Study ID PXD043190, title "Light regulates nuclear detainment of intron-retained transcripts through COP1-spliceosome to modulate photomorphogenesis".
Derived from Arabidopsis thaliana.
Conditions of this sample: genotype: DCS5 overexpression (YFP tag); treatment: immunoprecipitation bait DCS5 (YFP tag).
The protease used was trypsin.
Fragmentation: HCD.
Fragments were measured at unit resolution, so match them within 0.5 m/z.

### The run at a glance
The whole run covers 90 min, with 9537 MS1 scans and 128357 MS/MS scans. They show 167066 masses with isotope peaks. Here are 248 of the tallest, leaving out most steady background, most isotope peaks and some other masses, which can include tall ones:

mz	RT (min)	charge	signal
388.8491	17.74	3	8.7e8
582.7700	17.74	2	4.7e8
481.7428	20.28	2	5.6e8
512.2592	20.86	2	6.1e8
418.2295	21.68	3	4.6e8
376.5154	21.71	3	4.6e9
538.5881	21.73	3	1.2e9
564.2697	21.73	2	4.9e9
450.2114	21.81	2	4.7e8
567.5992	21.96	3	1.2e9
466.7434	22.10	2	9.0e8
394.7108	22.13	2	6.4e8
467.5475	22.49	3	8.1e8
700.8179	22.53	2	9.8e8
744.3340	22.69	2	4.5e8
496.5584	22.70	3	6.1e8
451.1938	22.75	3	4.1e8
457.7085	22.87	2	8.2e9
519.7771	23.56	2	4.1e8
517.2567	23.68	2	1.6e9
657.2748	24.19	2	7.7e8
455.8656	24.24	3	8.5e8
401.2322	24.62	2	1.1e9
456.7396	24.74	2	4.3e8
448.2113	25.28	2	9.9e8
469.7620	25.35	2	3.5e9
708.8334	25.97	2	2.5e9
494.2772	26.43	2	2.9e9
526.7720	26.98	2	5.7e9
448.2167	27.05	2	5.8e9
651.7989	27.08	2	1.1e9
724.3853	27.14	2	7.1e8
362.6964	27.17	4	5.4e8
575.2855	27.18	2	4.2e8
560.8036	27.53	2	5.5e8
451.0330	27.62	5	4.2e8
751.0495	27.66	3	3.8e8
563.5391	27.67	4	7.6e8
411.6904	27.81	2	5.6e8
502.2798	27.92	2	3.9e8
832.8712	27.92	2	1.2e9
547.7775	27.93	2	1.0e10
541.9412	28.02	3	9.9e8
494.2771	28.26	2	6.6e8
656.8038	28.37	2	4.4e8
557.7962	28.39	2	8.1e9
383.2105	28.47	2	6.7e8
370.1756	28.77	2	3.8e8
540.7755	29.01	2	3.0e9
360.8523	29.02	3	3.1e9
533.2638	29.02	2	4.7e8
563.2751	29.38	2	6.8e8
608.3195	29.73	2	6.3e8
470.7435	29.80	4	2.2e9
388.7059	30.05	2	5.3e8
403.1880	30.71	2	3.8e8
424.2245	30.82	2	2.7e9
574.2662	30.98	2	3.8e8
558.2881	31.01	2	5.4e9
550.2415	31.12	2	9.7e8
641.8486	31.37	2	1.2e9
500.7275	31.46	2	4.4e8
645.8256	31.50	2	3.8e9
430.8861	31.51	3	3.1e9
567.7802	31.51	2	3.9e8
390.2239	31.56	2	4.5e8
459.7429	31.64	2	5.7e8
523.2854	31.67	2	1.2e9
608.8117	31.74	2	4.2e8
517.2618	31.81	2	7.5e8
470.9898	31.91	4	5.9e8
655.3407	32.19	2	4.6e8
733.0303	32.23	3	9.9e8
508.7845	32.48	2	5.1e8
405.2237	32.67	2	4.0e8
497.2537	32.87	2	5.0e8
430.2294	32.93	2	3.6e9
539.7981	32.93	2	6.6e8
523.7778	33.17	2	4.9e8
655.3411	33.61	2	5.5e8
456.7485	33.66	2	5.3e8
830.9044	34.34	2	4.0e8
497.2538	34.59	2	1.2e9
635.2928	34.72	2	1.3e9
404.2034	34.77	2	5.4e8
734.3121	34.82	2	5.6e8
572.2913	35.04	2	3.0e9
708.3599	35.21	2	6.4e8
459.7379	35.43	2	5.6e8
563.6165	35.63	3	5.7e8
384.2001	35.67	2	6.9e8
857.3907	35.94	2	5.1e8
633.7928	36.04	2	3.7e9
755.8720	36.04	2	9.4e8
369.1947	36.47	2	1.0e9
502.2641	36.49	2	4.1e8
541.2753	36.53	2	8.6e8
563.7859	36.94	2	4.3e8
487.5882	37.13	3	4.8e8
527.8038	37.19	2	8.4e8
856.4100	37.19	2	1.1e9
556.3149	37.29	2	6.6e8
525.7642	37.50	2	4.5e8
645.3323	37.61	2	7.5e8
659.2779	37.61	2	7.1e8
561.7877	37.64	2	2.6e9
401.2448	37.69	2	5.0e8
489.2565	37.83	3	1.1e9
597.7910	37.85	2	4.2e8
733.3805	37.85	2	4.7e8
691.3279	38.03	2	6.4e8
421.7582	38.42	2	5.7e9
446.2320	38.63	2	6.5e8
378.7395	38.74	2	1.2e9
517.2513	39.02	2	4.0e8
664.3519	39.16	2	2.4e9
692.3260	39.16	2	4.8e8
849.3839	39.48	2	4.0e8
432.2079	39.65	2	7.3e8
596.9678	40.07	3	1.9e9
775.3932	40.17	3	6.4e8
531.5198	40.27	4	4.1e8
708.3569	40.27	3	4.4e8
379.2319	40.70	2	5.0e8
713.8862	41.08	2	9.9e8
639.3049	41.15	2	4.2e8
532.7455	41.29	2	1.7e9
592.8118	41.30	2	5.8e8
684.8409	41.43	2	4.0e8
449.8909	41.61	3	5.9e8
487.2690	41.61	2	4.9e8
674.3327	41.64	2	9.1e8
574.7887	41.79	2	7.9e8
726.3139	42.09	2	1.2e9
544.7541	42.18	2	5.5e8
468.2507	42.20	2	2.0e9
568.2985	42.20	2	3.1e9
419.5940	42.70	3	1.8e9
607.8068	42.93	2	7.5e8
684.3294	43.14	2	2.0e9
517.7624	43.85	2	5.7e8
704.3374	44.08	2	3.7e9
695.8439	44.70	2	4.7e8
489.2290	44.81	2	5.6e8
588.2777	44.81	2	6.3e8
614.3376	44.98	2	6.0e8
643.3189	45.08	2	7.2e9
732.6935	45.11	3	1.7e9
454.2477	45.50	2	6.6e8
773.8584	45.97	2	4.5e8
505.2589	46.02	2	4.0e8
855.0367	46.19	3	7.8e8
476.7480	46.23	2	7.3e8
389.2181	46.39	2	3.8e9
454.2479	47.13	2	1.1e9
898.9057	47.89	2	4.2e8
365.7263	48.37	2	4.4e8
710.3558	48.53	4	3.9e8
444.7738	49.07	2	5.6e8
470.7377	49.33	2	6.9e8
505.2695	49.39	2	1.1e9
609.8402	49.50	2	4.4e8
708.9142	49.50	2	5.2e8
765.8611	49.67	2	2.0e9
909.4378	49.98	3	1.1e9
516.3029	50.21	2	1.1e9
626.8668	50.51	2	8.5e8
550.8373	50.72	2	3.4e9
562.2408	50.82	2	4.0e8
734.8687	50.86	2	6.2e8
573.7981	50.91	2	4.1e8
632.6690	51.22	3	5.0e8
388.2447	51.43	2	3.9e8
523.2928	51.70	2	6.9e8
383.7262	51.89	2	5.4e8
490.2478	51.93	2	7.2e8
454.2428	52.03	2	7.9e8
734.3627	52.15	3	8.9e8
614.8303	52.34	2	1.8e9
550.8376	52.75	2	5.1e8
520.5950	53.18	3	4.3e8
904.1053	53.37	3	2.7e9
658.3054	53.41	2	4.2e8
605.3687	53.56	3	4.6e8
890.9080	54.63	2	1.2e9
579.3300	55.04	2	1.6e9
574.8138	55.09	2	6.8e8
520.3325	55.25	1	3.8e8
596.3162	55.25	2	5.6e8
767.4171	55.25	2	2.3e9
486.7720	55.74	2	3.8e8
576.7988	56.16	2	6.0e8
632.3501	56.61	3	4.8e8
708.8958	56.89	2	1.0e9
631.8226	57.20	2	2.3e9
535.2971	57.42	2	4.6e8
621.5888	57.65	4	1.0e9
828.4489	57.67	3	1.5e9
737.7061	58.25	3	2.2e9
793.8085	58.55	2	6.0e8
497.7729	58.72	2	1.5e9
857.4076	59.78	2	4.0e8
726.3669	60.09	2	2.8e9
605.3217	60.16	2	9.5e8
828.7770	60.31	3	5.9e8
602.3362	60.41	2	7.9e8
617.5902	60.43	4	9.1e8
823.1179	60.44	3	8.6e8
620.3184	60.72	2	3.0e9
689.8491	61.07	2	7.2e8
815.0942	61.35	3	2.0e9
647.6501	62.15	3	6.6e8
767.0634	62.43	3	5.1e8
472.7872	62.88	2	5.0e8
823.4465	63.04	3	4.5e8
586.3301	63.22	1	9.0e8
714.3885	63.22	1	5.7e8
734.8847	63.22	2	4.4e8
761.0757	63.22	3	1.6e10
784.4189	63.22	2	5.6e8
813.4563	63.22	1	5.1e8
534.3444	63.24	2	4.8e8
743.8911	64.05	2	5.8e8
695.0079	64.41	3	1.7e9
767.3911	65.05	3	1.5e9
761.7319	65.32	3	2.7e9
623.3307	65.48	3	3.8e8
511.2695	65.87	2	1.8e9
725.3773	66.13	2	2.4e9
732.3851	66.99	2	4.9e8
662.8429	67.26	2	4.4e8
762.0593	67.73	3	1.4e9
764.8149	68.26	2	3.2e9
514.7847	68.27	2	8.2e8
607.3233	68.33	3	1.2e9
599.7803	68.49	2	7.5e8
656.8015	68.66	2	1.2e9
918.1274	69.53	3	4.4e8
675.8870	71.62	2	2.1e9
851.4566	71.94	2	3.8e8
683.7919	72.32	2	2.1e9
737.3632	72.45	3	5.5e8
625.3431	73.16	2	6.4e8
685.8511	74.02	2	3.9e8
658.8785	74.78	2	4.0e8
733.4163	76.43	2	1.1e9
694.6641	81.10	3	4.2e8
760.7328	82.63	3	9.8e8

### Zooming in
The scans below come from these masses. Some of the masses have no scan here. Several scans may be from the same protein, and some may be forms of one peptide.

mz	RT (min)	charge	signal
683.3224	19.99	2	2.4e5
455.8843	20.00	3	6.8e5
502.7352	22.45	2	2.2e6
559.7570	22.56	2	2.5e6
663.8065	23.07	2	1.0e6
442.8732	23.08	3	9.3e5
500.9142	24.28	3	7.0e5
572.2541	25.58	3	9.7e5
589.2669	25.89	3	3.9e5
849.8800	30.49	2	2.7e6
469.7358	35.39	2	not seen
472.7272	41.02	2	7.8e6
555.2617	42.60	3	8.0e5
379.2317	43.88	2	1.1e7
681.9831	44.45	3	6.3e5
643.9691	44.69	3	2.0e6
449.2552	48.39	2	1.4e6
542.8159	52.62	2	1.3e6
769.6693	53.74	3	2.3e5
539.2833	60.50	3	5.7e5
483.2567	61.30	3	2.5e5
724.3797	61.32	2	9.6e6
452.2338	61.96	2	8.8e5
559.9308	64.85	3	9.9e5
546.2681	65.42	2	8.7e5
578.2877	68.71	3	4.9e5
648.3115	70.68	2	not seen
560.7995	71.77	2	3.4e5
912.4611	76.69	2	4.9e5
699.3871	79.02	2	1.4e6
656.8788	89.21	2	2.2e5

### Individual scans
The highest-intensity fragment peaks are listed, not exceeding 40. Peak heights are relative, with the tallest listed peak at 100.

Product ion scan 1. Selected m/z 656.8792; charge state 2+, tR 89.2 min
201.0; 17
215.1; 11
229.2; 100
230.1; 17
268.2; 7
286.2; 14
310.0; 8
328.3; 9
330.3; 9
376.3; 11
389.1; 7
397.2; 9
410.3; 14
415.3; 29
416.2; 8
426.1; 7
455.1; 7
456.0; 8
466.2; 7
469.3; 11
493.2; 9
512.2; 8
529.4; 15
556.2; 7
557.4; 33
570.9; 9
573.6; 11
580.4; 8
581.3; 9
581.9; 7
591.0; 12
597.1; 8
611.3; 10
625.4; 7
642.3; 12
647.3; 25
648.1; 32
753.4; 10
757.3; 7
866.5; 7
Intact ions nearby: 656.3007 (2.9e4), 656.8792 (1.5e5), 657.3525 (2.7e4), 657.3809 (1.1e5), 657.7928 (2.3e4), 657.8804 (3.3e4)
Hits: {"TIAEIPIGAAFPL": "99%"}
Source protein: ABC transporter G family member 7 (ABCG7, Q9ZU35)
Labelled peaks:
215.1	b2
229.2	y2
268.2	b3-H2O
286.2	b3
376.3	y3
397.2	b4-H2O
415.3	b4
416.2	b4 13C
625.4	b6
648.1	prec-H2O²⁺
866.5	b9

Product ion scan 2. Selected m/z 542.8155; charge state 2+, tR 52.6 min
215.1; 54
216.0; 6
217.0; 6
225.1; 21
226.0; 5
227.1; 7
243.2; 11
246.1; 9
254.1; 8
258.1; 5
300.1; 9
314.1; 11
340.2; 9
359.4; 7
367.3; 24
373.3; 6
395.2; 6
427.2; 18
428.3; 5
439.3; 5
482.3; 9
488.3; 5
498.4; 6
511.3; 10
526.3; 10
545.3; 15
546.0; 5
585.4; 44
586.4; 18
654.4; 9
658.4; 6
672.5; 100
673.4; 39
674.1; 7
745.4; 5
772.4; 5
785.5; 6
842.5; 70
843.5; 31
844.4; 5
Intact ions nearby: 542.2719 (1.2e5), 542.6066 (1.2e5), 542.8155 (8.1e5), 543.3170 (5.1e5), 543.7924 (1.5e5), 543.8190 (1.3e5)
Hits: {"ELGISPEIVK": "99%"}
Source protein: DEAD-box ATP-dependent RNA helicase 53, mitochondrial (RH53, Q9LUW5)
Labelled peaks:
215.1	a2
225.1	b2-H2O
243.2	b2
246.1	y2
300.1	b3
359.4	y3
395.2	b4-H2O
482.3	b5-H2O
488.3	y4
585.4	y5
586.4	y5 13C
654.4	y6-H2O
672.5	y6
673.4	y6 13C
785.5	y7
842.5	y8
843.5	y8 13C

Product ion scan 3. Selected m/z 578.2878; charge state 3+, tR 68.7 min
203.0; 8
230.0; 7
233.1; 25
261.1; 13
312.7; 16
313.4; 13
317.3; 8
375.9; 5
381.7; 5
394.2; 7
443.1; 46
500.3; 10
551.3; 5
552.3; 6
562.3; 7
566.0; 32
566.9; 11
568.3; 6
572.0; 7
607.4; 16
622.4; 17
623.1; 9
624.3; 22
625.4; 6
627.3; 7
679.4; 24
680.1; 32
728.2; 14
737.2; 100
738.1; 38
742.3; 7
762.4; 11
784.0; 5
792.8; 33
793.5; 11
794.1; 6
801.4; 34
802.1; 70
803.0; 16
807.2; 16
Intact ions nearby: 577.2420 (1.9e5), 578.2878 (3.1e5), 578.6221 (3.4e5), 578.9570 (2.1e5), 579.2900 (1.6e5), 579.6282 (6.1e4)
Hits: {"MEDNLMDFLPPVRR": "99%"}
Source protein: Gb|AAD26879.1 (Q9FG63)
Labelled peaks:
233.1	a2
261.1	b2
312.7	y5²⁺
443.1	y7²⁺
500.3	y8²⁺
566.0	y9²⁺
607.4	y5-NH3
622.4	y10²⁺
624.3	y5
625.4	y5 13C
679.4	y11²⁺
737.2	y12²⁺ or y6
801.4	y13²⁺

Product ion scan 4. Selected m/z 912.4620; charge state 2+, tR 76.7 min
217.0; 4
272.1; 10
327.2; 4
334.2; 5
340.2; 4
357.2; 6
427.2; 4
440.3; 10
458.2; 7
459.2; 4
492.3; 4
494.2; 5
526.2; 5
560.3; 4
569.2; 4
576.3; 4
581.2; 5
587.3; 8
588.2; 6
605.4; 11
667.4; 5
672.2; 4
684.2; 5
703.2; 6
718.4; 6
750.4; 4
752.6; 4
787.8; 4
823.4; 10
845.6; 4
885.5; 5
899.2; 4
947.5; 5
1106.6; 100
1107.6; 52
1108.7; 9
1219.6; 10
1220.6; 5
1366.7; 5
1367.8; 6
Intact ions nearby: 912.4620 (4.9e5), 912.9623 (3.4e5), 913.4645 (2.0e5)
Hits: {"TGIADFIPADIESVGYR": "90%"}
Source protein: Zeaxanthin epoxidase, chloroplastic (ZEP, Q9FGC7)
Labelled peaks:
272.1	b3
440.3	b5-H2O
458.2	b5
494.2	y4
581.2	y5
587.3	b6-H2O
605.4	b6
718.4	b7
823.4	y7
1106.6	y10
1107.6	y10 13C
1219.6	y11
1220.6	y11 13C
1366.7	y12
1367.8	y12 13C

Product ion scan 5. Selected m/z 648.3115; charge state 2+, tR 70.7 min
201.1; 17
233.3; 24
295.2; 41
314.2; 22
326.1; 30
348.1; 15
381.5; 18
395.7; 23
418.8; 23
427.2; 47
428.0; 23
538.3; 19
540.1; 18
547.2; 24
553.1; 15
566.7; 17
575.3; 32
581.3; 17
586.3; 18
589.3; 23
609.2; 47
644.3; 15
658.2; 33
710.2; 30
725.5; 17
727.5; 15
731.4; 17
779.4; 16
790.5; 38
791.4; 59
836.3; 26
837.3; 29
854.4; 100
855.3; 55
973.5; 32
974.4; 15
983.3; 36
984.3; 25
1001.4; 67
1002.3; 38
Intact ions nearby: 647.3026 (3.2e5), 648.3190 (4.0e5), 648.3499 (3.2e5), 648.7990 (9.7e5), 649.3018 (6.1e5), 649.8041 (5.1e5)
Hits: {"TPLDPDASGFIY": "85%", "something unlisted": "15%"}
Source protein: T6K12.12 protein (T6K12.12, Q9M8Y2)
Labelled peaks:
295.2	y2
427.2	b4
586.3	y5
710.2	b7
779.4	b8-H2O
836.3	b9-H2O
854.4	b9
855.3	b9 13C
1001.4	b10
1002.3	b10 13C

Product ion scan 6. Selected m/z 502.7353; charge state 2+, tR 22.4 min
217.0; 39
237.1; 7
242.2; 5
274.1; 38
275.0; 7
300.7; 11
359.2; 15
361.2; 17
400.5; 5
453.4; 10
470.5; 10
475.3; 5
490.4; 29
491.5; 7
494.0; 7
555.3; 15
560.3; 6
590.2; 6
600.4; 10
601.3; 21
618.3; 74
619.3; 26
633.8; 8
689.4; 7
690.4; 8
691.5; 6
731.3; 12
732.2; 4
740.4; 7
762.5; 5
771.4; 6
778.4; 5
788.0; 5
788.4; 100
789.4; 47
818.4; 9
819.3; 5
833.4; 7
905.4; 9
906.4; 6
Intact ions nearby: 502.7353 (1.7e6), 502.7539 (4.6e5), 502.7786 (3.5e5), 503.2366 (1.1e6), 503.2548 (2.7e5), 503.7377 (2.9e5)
Hits: {"SEGIQEADR": "99%"}
Source protein: Glucose-1-phosphate adenylyltransferase large subunit 1, chloroplastic (ADG2, P55229)
Labelled peaks:
217.0	b2
274.1	b3
300.7	y5-H2O²⁺
359.2	a4
361.2	y3
490.4	y4
491.5	y4 13C
601.3	y5-NH3
618.3	y5
619.3	y5 13C
731.3	y6
732.2	y6 13C
771.4	y7-NH3
788.4	y7
789.4	y7 13C

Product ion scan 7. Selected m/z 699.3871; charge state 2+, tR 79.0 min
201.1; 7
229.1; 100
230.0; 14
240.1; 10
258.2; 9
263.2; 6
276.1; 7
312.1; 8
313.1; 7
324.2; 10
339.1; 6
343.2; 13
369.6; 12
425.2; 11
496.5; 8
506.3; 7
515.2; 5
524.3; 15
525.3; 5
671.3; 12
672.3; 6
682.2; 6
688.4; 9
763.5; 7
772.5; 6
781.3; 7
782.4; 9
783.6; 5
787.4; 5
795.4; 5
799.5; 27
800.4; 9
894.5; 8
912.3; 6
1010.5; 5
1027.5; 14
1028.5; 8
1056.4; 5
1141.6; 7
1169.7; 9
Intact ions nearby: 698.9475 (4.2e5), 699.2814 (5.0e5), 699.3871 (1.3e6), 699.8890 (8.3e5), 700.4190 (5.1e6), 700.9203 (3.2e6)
Hits: {"LSGLPPETVFQPL": "99%"}
Source protein: Gb|AAD26879.1 (Q9FG63)
Labelled peaks:
201.1	b2
229.1	y2
240.1	b3-H2O
258.2	b3
339.1	y3-H2O
343.2	a4
795.4	b8
894.5	b9
912.3	y8-H2O
1010.5	y9-NH3
1027.5	y9
1028.5	y9 13C
1141.6	a11
1169.7	b11

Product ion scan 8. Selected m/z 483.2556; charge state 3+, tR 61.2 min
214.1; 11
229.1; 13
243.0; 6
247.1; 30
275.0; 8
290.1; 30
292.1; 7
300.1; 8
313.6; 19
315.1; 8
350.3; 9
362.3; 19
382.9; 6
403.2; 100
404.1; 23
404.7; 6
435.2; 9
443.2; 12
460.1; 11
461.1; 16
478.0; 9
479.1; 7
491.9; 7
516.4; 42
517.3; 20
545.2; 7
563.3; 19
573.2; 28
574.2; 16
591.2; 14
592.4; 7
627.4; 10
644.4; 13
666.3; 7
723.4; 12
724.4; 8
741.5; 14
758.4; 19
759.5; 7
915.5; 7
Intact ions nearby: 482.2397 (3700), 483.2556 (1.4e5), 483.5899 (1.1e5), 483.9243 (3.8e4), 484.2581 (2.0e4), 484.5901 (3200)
Hits: {"QYEGLVNQIIDR": "99%"}
Source protein: Small ribosomal subunit protein uS4c (rps4, P56799)
Labelled peaks:
275.0	b2-NH3
290.1	y2
292.1	b2
403.2	y3
460.1	b4-H2O
461.1	b4-NH3
516.4	y4
563.3	a5
573.2	b5-H2O
591.2	b5
592.4	b5 13C
627.4	y5-NH3
644.4	y5
758.4	y6
759.5	y6 13C
915.5	b8-NH3

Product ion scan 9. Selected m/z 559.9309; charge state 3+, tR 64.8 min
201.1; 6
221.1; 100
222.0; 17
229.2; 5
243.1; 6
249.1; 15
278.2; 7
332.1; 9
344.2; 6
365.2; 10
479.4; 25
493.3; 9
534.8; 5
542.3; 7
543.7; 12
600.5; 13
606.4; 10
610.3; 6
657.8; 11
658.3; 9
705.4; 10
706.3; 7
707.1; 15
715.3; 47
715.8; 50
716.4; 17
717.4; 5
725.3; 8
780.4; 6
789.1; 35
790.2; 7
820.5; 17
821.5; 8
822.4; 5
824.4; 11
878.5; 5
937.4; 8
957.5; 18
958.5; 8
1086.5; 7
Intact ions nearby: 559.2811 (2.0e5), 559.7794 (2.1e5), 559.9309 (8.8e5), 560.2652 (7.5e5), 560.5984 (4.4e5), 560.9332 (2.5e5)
Hits: {"TFDDLEHDVIQSMK": "99%"}
Source protein: UDP-glycosyltransferase 85A2 (UGT85A2, Q9ZWJ3)
Labelled peaks:
221.1	a2
249.1	b2
278.2	y2
365.2	y3
479.4	y8²⁺ or b4
493.3	y4
534.8	y9-H2O²⁺
543.7	y9²⁺
600.5	y10²⁺
606.4	y5
657.8	y11²⁺ or b11²⁺
705.4	y6
715.8	y12²⁺
789.1	y13²⁺
820.5	y7
821.5	y7 13C
957.5	y8
958.5	y8 13C
1086.5	y9

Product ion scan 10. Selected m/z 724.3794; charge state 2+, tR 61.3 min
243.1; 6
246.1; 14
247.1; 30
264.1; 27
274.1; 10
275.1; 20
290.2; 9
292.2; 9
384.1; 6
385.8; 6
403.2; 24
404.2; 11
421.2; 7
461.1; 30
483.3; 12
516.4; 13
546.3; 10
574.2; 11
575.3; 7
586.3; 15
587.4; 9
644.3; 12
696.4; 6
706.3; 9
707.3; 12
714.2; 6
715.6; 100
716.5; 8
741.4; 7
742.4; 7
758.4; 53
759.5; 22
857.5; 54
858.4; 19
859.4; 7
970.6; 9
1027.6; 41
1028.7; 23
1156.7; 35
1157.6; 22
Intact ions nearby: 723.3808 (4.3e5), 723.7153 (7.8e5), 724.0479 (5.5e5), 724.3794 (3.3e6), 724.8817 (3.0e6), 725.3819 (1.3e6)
The same neutral mass as scan 8, at another charge and at about the same time. Recurring here: scan 8's b2, y2, y3, y4, y5 and y6.
Hits: {"QYEGLVNQIIDR": "99%"}
Source protein: Small ribosomal subunit protein uS4c (rps4, P56799)
Labelled peaks:
264.1	a2
274.1	b2-H2O
275.1	b2-NH3
290.2	y2
292.2	b2
403.2	y3
421.2	b3
461.1	b4-NH3
516.4	y4
574.2	b5-NH3
644.3	y5
715.6	prec-H2O²⁺
741.4	y6-NH3
758.4	y6
759.5	y6 13C
857.5	y7
858.4	y7 13C
970.6	y8
1027.6	y9
1028.7	y9 13C
1156.7	y10
1157.6	y10 13C

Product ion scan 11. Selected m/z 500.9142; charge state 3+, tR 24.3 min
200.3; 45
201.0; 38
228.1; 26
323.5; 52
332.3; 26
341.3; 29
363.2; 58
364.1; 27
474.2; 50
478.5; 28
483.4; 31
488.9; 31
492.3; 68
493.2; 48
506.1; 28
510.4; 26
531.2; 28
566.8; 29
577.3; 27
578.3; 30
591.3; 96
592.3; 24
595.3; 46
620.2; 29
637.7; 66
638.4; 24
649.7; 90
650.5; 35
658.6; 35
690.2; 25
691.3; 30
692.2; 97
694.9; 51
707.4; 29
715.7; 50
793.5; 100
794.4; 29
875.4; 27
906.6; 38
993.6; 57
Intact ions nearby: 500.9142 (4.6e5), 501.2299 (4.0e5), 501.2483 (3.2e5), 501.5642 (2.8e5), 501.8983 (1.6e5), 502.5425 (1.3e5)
Hits: {"ANQGHSITTVESEK": "99%"}
Source protein: 2'-phosphotransferase (EMB1067, F4IW51)
Labelled peaks:
363.2	y3
492.3	y4
577.3	b6-H2O
578.3	b6-NH3
591.3	y5
592.3	y5 13C
595.3	b6
658.6	y12²⁺
692.2	y6
715.7	y13²⁺
793.5	y7
794.4	y7 13C
906.6	y8
993.6	y9

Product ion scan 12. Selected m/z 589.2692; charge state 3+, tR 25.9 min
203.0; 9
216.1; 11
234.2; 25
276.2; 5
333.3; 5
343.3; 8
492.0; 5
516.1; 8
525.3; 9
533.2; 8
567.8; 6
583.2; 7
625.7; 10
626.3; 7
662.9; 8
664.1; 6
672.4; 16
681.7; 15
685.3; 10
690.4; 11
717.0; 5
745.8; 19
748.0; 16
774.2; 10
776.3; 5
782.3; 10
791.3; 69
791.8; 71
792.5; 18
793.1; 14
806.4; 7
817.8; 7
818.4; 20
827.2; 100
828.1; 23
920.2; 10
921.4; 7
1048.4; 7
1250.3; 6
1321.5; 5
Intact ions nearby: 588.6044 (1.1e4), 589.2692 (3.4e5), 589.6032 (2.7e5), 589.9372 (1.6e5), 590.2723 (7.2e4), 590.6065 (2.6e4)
Hits: {"IASDESDKEEEEAVSK": "99%"}
Source protein: DUF7356 domain-containing protein (AXX17_At1g57900, A0A178W6M7)
Labelled peaks:
203.0	y4²⁺
216.1	y2-H2O
234.2	y2
333.3	y3
516.1	b5
533.2	y5
583.2	prec-H2O³⁺
625.7	y11²⁺
690.4	y12²⁺
748.0	y13²⁺
774.2	y7-NH3
782.3	y14-H2O²⁺
791.3	y7
791.8	y14²⁺
817.8	y15-H2O²⁺
827.2	y15²⁺
920.2	y8
921.4	y8 13C
1048.4	y9
1250.3	y11

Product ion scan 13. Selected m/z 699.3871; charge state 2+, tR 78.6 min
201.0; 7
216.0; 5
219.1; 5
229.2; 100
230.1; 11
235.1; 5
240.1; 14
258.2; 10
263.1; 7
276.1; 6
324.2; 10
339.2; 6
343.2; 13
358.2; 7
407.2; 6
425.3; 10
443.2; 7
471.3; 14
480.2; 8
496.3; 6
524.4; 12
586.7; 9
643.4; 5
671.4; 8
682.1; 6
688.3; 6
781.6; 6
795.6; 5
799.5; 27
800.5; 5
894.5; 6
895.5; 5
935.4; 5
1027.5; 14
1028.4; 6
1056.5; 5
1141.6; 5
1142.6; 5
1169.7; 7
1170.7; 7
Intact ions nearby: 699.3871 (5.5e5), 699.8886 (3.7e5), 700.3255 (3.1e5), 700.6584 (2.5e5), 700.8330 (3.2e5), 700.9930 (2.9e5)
Same precursor as scan 7 and at about the same time. Shared peaks include scan 7's b2, b3, b8, b9, b11, y2 and y9.
Hits: {"LSGLPPETVFQPL": "99%"}
Source protein: Gb|AAD26879.1 (Q9FG63)
Labelled peaks:
201.0	b2
229.2	y2
240.1	b3-H2O
258.2	b3
339.2	y3-H2O
343.2	a4
795.6	b8
894.5	b9
1027.5	y9
1028.4	y9 13C
1141.6	a11
1169.7	b11
1170.7	b11 13C

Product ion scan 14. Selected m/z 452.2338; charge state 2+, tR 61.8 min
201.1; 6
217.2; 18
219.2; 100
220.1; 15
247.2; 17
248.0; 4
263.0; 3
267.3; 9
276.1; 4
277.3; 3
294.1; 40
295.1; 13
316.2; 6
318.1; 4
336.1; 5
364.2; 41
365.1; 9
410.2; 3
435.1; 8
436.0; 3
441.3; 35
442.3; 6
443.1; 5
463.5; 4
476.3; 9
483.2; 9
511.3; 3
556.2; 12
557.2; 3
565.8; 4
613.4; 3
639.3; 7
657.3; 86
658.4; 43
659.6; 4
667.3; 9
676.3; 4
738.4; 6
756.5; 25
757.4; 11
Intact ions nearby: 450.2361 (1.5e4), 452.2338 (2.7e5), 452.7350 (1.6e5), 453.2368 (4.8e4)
Hits: {"FVTDFFK": "99%"}
Source protein: Gb|AAD26879.1 (Q9FG63)
Labelled peaks:
219.2	a2
247.2	b2
276.1	y2-H2O
294.1	y2
441.3	y3
442.3	y3 13C
556.2	y4
557.2	y4 13C
639.3	y5-H2O
657.3	y5
658.4	y5 13C
738.4	y6-H2O
756.5	y6

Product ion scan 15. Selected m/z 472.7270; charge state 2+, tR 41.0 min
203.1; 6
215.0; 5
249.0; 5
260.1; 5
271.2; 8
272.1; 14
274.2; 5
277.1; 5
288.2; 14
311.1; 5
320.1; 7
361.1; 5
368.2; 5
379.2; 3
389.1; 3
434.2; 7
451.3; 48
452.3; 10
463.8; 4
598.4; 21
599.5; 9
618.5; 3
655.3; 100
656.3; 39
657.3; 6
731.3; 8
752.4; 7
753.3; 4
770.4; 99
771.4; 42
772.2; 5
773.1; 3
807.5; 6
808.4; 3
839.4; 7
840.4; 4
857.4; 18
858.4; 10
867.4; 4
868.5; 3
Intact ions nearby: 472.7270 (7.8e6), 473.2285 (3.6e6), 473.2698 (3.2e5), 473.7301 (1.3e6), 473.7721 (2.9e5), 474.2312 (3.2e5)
Hits: {"SSDGFYIR": "99%"}
Source protein: Glucose-1-phosphate adenylyltransferase large subunit 1, chloroplastic (ADG2, P55229)
Labelled peaks:
271.2	y2-NH3
272.1	b3-H2O
288.2	y2
434.2	y3-NH3
451.3	y3
452.3	y3 13C
463.8	prec-H2O²⁺
598.4	y4
599.5	y4 13C
655.3	y5
656.3	y5 13C
657.3	b6
770.4	y6
771.4	y6 13C
839.4	y7-H2O
857.4	y7
858.4	y7 13C

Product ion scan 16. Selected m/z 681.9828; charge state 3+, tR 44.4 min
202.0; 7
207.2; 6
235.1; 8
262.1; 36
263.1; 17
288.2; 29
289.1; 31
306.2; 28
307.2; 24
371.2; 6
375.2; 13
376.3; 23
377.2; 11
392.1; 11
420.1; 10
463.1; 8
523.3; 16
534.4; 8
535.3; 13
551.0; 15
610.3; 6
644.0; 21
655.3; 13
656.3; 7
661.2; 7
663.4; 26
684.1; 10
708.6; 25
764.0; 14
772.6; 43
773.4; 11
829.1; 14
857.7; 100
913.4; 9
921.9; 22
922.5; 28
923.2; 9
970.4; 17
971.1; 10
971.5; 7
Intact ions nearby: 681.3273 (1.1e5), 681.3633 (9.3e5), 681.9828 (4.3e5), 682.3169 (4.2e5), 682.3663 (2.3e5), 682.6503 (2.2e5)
Hits: {"NSEGIQEADRSSDGFYIR": "99%"}
Source protein: Glucose-1-phosphate adenylyltransferase large subunit 1, chloroplastic (ADG2, P55229)
Labelled peaks:
202.0	b2
288.2	y2
371.2	b4-NH3
551.0	y9²⁺ or b10²⁺
644.0	y11²⁺
655.3	y5
656.3	y5 13C
708.6	y12²⁺
772.6	y13²⁺
829.1	y14²⁺
857.7	y15²⁺
921.9	y16²⁺

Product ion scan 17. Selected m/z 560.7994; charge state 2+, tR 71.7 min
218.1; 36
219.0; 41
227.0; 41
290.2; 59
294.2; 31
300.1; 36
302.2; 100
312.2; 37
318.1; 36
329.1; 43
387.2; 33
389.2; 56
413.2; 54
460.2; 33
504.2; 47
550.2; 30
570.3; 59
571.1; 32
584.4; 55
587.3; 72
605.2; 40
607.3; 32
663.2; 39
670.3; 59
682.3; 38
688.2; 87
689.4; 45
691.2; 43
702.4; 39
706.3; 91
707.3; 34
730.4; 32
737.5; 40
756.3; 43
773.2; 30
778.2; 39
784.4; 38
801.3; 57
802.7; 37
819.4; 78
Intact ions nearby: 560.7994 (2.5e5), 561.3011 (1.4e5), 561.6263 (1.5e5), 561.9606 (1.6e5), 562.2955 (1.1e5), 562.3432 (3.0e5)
Hits: {"AM(+15.99)AVDTTILGL": "99%"}
Source protein: Glucose-1-phosphate adenylyltransferase large subunit 1, chloroplastic (ADG2, P55229)
Labelled peaks:
219.0	b2
290.2	b3
302.2	y3
389.2	b4
504.2	b5
605.2	b6
706.3	b7
707.3	b7 13C
819.4	b8

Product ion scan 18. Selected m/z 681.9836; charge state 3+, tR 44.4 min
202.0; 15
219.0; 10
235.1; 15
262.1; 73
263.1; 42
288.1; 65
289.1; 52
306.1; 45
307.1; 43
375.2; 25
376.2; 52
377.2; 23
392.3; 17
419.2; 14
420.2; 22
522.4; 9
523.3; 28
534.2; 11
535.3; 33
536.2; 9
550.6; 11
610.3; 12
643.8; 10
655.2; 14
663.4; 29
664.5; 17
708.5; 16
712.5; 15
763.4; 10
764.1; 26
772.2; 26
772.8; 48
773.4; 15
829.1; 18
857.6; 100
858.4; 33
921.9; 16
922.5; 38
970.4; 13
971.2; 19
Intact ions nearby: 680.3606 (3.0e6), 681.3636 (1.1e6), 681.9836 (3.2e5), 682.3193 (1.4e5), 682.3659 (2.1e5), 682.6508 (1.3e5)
The same precursor as scan 16 and at about the same time. Recurring here: scan 16's y2, y5, y11²⁺, y12²⁺, y13²⁺, y14²⁺, y15²⁺ and y16²⁺.
Hits: {"NSEGIQEADRSSDGFYIR": "99%"}
Source protein: Glucose-1-phosphate adenylyltransferase large subunit 1, chloroplastic (ADG2, P55229)
Labelled peaks:
202.0	b2
288.1	y2
550.6	b10²⁺ or y9²⁺
643.8	y11²⁺
655.2	y5
708.5	y12²⁺
763.4	y13-H2O²⁺
772.8	y13²⁺
829.1	y14²⁺
857.6	y15²⁺
921.9	y16²⁺

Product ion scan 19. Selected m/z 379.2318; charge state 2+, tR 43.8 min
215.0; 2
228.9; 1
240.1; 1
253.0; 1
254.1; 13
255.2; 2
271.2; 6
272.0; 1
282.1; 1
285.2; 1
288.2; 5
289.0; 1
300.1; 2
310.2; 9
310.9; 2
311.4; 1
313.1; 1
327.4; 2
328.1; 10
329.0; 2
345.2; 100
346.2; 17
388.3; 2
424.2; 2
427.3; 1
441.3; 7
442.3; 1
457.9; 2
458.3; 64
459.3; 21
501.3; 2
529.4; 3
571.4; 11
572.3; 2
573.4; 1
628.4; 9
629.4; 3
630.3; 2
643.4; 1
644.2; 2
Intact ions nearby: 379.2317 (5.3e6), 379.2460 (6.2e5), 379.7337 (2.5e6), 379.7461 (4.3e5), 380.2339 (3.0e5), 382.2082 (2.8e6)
Hits: {"EGIIGLR": "90%"}
Source protein: T-complex protein 1 subunit zeta 2 (CCT6B, Q8L7N0)
Labelled peaks:
271.2	y2-NH3
288.2	y2
300.1	b3
328.1	y3-NH3
345.2	y3
441.3	y4-NH3
442.3	y4-NH3 13C
458.3	y4
459.3	y4 13C
571.4	y5
572.3	y5 13C
628.4	y6
629.4	y6 13C

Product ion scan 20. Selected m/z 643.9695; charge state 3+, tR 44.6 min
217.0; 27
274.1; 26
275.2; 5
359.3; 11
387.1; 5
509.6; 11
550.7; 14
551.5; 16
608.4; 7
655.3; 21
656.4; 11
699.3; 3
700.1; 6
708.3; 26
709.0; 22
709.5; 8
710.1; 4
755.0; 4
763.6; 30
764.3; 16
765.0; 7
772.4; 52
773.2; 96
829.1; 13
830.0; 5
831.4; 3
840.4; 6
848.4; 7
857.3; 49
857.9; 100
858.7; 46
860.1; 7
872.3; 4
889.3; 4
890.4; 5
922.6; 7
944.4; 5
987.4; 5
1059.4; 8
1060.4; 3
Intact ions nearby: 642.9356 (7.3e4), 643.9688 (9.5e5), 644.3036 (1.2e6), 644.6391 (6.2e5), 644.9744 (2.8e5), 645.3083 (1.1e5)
Compared with scan 16, this peptide measures about 114.04 Da lighter. The peaks in common include scan 16's y5, y12²⁺, y13²⁺, y14²⁺ and y15²⁺.
Hits: {"SEGIQEADRSSDGFYIR": "99%"}
Source protein: Glucose-1-phosphate adenylyltransferase large subunit 1, chloroplastic (ADG2, P55229)
Labelled peaks:
217.0	b2
274.1	b3
387.1	b4
550.7	y9²⁺
608.4	y10²⁺
655.3	y5
656.4	y5 13C
699.3	y12-H2O²⁺
708.3	y12²⁺
772.4	y13²⁺
829.1	y14²⁺
840.4	y7-NH3
848.4	y15-H2O²⁺
857.9	y15²⁺
944.4	y8

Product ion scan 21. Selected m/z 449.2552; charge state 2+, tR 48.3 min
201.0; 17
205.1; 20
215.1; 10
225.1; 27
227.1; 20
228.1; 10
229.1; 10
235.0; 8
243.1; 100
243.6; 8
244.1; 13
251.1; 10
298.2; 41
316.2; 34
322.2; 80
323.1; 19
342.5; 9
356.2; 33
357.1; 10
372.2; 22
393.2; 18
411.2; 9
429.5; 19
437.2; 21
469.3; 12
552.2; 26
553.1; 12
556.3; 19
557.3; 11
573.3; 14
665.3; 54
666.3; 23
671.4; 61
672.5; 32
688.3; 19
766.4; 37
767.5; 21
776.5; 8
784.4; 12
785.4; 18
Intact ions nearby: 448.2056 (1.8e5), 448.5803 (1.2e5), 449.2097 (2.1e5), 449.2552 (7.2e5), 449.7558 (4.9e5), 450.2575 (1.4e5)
Hits: {"LIDSIISH": "99%"}
Source protein: Glucose-1-phosphate adenylyltransferase large subunit 1, chloroplastic (ADG2, P55229)
Labelled peaks:
227.1	b2
235.0	y4²⁺
243.1	y2
356.2	y3
357.1	y3 13C
411.2	b4-H2O
469.3	y4
556.3	y5
671.4	y6
672.5	y6 13C
784.4	y7

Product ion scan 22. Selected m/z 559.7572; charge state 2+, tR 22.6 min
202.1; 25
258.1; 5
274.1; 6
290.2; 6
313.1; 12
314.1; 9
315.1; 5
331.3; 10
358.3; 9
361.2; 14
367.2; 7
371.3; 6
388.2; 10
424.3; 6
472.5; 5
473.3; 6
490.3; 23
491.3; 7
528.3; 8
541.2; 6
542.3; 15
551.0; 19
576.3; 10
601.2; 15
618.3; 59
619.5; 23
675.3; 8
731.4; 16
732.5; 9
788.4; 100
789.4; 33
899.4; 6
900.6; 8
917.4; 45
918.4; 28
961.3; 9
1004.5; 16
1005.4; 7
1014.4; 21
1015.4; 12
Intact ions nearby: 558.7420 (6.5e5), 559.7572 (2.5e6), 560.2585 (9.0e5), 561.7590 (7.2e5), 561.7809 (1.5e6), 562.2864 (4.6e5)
Relative to scan 6, this peptide measures about 114.04 Da heavier. The peaks in common include that scan's y3, y4, y5, y6 and y7. Shifted by that mass: scan 6's b2 to 331.3 (b3 here), b3 to 388.2 (b4 here).
Hits: {"NSEGIQEADR": "99%"}
Source protein: Glucose-1-phosphate adenylyltransferase large subunit 1, chloroplastic (ADG2, P55229)
Labelled peaks:
202.1	b2
290.2	y2
313.1	b3-H2O
331.3	b3
361.2	y3
371.3	b4-NH3
388.2	b4
490.3	y4
491.3	y4 13C
551.0	prec-H2O²⁺
601.2	y5-NH3
618.3	y5
619.5	y5 13C
731.4	y6
732.5	y6 13C
788.4	y7
789.4	y7 13C
899.4	y8-H2O
917.4	y8
918.4	y8 13C
1004.5	y9
1005.4	y9 13C

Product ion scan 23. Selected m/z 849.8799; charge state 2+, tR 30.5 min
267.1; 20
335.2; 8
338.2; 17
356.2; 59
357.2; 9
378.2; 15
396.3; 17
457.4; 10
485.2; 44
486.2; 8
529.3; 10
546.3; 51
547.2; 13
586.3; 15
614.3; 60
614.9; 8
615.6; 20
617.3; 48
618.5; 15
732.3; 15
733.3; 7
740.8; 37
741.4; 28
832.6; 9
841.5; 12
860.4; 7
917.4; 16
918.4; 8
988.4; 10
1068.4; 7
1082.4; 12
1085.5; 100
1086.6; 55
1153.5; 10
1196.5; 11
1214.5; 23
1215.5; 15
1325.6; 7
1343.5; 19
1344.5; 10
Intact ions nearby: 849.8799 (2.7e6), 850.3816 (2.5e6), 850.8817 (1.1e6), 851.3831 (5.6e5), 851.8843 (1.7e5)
Hits: {"AFHEEPAGGADAPNGMK": "99%"}
Source protein: Zeaxanthin epoxidase, chloroplastic (ZEP, Q9FGC7)
Labelled peaks:
335.2	y3
338.2	b3-H2O
356.2	b3
357.2	b3 13C
485.2	b4
486.2	b4 13C
529.3	y5-NH3
546.3	y5
547.2	y5 13C
586.3	a5
614.3	b5
617.3	y6
732.3	y7
733.3	y7 13C
740.8	y15²⁺
860.4	y9
917.4	y10
918.4	y10 13C
988.4	y11
1068.4	y12-NH3
1082.4	b11
1085.5	y12
1086.6	y12 13C
1153.5	b12
1196.5	y13-H2O
1214.5	y13
1215.5	y13 13C
1325.6	y14-H2O
1343.5	y14
1344.5	y14 13C

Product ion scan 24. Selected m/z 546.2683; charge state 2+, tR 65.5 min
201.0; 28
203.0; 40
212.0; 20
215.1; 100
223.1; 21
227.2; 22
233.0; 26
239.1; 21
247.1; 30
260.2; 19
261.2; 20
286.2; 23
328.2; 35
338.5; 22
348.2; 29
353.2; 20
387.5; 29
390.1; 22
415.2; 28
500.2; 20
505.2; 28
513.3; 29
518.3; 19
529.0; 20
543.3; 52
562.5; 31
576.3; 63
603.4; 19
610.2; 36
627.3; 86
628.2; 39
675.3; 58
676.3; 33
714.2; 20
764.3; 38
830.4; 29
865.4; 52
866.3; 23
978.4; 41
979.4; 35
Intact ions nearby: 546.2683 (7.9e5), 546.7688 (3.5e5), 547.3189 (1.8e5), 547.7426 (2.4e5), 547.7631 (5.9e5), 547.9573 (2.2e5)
Hits: {"M(+15.99)IEDAVVDAL": "70%", "something unlisted": "30%"}
Source protein: 3-isopropylmalate dehydrogenase 3, chloroplastic (IMDH3, Q9SA14), if the peptide is right
Labelled peaks:
203.0	y2
233.0	a2
261.2	b2
390.1	b3
505.2	b4
576.3	b5
675.3	b6
676.3	b6 13C

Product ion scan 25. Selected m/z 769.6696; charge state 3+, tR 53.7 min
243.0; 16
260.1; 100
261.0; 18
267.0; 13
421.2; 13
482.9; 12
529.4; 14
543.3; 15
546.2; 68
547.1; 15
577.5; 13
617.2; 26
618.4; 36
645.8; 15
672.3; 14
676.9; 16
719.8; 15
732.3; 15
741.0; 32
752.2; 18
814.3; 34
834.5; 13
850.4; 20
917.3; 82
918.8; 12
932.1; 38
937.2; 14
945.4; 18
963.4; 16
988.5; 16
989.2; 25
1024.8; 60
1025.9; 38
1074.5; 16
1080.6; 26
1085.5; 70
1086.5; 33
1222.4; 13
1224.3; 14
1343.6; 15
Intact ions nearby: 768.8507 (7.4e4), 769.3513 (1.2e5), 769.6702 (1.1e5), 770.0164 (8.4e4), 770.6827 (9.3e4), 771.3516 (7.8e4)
Relative to scan 23, the neutral mass is about 608.24 Da heavier. The peaks in common include scan 23's y5, y6, y7, y10, y11, y12, y14 and y15²⁺. Shifted by that mass: that scan's b5 to 1222.4 (b9 here).
Hits: {"MQWYAFHEEPAGGADAPNGMK": "99%"}
Source protein: Zeaxanthin epoxidase, chloroplastic (ZEP, Q9FGC7)
Labelled peaks:
243.0	b2-NH3
260.1	b2
482.9	b7²⁺
543.3	y12²⁺ or y16³⁺
546.2	y5
547.1	y5 13C
617.2	y6
672.3	y14²⁺
732.3	y7
741.0	y15²⁺
814.3	y16²⁺
917.3	y10
988.5	y11
1024.8	y19²⁺
1085.5	y12
1086.5	y12 13C
1222.4	b9
1343.6	y14

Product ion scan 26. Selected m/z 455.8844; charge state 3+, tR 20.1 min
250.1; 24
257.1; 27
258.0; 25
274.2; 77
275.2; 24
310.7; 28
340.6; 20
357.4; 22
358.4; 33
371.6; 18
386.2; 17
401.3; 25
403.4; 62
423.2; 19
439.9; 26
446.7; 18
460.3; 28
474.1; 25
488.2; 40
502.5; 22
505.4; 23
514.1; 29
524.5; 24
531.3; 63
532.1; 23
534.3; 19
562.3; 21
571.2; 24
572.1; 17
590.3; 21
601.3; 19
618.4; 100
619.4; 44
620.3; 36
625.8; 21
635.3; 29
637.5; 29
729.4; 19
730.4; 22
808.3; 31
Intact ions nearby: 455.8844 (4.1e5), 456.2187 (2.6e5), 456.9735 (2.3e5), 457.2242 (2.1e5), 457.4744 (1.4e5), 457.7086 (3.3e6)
Hits: {"FKDNDQSQEVR": "99%"}
Source protein: CTF2B (AXX17_At2g25800, A0A178VVT9)
Labelled peaks:
274.2	y2
310.7	b5²⁺
403.4	y3
488.2	y8²⁺
505.4	b4
531.3	y4
532.1	y4 13C
618.4	y5
619.4	y5 13C
730.4	b6-H2O

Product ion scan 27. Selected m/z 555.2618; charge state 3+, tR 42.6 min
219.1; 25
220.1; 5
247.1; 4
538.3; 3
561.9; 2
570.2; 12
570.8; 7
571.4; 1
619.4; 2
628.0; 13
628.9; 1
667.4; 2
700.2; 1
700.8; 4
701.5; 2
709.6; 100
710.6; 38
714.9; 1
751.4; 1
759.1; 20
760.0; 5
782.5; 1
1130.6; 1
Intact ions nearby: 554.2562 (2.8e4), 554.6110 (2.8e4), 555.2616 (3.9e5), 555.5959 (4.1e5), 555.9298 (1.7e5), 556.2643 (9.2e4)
Hits: {"FVYDNSRDESYLR": "99%"}
Source protein: H/ACA ribonucleoprotein complex subunit 4 (CBF5, Q9LD90)
Labelled peaks:
219.1	a2
247.1	b2
538.3	y4
570.2	y9²⁺
628.0	y10²⁺
667.4	y5
709.6	y11²⁺
759.1	y12²⁺
782.5	y6

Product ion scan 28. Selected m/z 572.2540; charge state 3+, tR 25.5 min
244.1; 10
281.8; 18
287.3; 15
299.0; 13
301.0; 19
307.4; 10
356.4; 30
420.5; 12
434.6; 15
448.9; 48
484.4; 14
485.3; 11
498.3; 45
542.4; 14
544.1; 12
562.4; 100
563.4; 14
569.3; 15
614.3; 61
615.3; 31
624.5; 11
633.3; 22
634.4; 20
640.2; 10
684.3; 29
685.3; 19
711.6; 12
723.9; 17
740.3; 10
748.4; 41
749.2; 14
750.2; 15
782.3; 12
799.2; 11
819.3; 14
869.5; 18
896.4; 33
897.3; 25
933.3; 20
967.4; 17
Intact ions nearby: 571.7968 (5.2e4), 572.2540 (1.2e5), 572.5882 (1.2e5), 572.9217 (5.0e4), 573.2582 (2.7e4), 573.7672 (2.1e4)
Against scan 23, the neutral mass is about 15.99 Da heavier. The peaks in common include scan 23's b5. Shifted by that mass: that scan's y5 to 562.4, y6 to 633.3, y7 to 748.4, y10 to 933.3.
Hits: {"AFHEEPAGGADAPNGM(+15.99)K": "99%"}
Source protein: Zeaxanthin epoxidase, chloroplastic (ZEP, Q9FGC7)
Labelled peaks:
281.8	y5²⁺
356.4	b6²⁺ or b3
420.5	b8²⁺
448.9	b9²⁺
484.4	b10²⁺
562.4	y5
563.4	y5 13C
614.3	b5
615.3	b5 13C
633.3	y6
711.6	b15²⁺
748.4	y7
782.3	b7
819.3	y8
896.4	b9
933.3	y10
967.4	b10

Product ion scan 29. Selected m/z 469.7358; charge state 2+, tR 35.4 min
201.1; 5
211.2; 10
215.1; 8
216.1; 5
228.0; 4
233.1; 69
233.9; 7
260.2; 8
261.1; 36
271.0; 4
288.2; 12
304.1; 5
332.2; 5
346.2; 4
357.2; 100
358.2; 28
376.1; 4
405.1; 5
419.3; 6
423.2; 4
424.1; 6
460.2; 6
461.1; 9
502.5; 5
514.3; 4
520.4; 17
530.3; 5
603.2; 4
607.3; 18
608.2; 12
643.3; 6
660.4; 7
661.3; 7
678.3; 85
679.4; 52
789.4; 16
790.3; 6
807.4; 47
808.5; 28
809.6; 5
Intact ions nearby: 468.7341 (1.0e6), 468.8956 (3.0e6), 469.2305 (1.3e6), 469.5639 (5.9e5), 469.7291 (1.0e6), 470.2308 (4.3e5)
Hits: {"MEASYPIK": "99%"}
Source protein: Probable cysteine protease RD21B (RD21B, Q9FMH8) (or a close relative)
Labelled peaks:
233.1	a2
260.2	y2
261.1	b2
332.2	b3
357.2	y3
358.2	y3 13C
419.3	b4
520.4	y4
607.3	y5
660.4	y6-H2O
678.3	y6
789.4	y7-H2O
790.3	y7-H2O 13C
807.4	y7
808.5	y7 13C

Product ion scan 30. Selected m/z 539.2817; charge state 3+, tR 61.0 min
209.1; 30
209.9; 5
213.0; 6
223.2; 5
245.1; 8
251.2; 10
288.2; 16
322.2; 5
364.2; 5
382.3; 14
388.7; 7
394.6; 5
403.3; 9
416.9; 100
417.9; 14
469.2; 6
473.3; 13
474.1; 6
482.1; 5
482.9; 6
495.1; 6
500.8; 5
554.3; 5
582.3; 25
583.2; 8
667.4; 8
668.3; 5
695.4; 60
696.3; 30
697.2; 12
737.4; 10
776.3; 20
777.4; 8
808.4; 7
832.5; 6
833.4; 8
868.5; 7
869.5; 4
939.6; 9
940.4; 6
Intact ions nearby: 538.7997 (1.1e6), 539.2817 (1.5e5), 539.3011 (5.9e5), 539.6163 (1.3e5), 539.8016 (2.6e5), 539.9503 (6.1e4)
Hits: {"DPDTILGKPFEDIR": "90%"}
Source protein: Calcium-dependent protein kinase 21 (CPK21, Q9ZSA2)
Labelled peaks:
213.0	b2
288.2	y2
388.7	y6²⁺
403.3	y3
469.2	b9²⁺
776.3	y6
777.4	y6 13C

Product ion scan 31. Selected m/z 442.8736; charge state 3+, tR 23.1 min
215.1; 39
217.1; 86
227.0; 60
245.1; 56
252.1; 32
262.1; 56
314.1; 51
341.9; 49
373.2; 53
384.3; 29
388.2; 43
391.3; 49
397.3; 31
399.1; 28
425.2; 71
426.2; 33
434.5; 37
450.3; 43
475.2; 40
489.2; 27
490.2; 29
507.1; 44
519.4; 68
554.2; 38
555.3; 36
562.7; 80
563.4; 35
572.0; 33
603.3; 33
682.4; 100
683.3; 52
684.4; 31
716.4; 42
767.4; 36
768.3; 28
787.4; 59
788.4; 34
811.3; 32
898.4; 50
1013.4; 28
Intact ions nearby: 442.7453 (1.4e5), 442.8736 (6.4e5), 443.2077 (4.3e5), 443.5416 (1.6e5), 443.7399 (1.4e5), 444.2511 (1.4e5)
Hits: {"AIEDSEYKEDK": "99%"}
Source protein: Protein arginine N-methyltransferase 1.1 (PRMT11, Q9SU94)
Labelled peaks:
262.1	y2
314.1	b3
341.9	y5²⁺
391.3	y3
507.1	y8²⁺
572.0	y9²⁺
682.4	y5
683.3	y5 13C
811.3	y6
898.4	y7
1013.4	y8

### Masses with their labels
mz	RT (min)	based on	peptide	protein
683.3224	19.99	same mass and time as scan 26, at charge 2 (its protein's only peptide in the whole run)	FKDNDQSQEVR	CTF2B (A0A178VVT9) (rests on one peptide)
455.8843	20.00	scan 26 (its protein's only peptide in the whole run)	FKDNDQSQEVR	CTF2B (A0A178VVT9) (rests on one peptide)
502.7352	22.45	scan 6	SEGIQEADR	ADG2
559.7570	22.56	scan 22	NSEGIQEADR	ADG2
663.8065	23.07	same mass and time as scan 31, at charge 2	AIEDSEYKEDK	PRMT11
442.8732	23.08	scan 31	AIEDSEYKEDK	PRMT11
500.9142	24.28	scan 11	ANQGHSITTVESEK	2'-phosphotransferase (F4IW51)
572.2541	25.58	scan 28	AFHEEPAGGADAPNGM(+15.99)K	ZEP
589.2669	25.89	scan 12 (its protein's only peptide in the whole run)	IASDESDKEEEEAVSK	DUF7356 domain-containing protein (A0A178W6M7) (rests on one peptide)
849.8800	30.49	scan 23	AFHEEPAGGADAPNGMK	ZEP
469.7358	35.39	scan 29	MEASYPIK	RD21B (or a close relative)
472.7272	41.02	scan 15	SSDGFYIR	ADG2
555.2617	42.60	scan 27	FVYDNSRDESYLR	CBF5
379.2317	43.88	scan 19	EGIIGLR	CCT6B
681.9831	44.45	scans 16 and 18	NSEGIQEADRSSDGFYIR	ADG2
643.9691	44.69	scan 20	SEGIQEADRSSDGFYIR	ADG2
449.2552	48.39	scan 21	LIDSIISH	ADG2
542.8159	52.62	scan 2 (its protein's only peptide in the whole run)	ELGISPEIVK	RH53 (rests on one peptide)
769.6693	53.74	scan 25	MQWYAFHEEPAGGADAPNGMK	ZEP
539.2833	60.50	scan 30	DPDTILGKPFEDIR	CPK21
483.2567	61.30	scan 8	QYEGLVNQIIDR	rps4
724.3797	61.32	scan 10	QYEGLVNQIIDR	rps4
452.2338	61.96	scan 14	FVTDFFK	Gb|AAD26879.1 (Q9FG63)
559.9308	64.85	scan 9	TFDDLEHDVIQSMK	UGT85A2
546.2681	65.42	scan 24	M(+15.99)IEDAVVDAL (uncertain)	IMDH3, if the peptide is right
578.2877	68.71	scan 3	MEDNLMDFLPPVRR	Gb|AAD26879.1 (Q9FG63)
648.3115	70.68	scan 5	TPLDPDASGFIY	T6K12.12
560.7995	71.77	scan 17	AM(+15.99)AVDTTILGL	ADG2
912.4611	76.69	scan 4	TGIADFIPADIESVGYR	ZEP
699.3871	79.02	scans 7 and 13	LSGLPPETVFQPL	Gb|AAD26879.1 (Q9FG63)
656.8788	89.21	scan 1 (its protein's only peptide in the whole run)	TIAEIPIGAAFPL	ABCG7 (rests on one peptide)

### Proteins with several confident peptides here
- Scans 3, 7, 13 and 14: 3 peptides of Gb|AAD26879.1 (Q9FG63). These scans cover residues 176-188, 202-208 and 228-241 of its 429 residues.
- Scans 4, 23, 25 and 28: 3 peptides of Zeaxanthin epoxidase, chloroplastic (ZEP, Q9FGC7). These scans cover residues 268-284 and 303-323 of its 667 residues.
- Scans 6, 15, 16, 17, 18, 20, 21 and 22: 7 peptides of Glucose-1-phosphate adenylyltransferase large subunit 1, chloroplastic (ADG2, P55229). These scans cover residues 279-289, 399-406 and 487-504 of its 522 residues.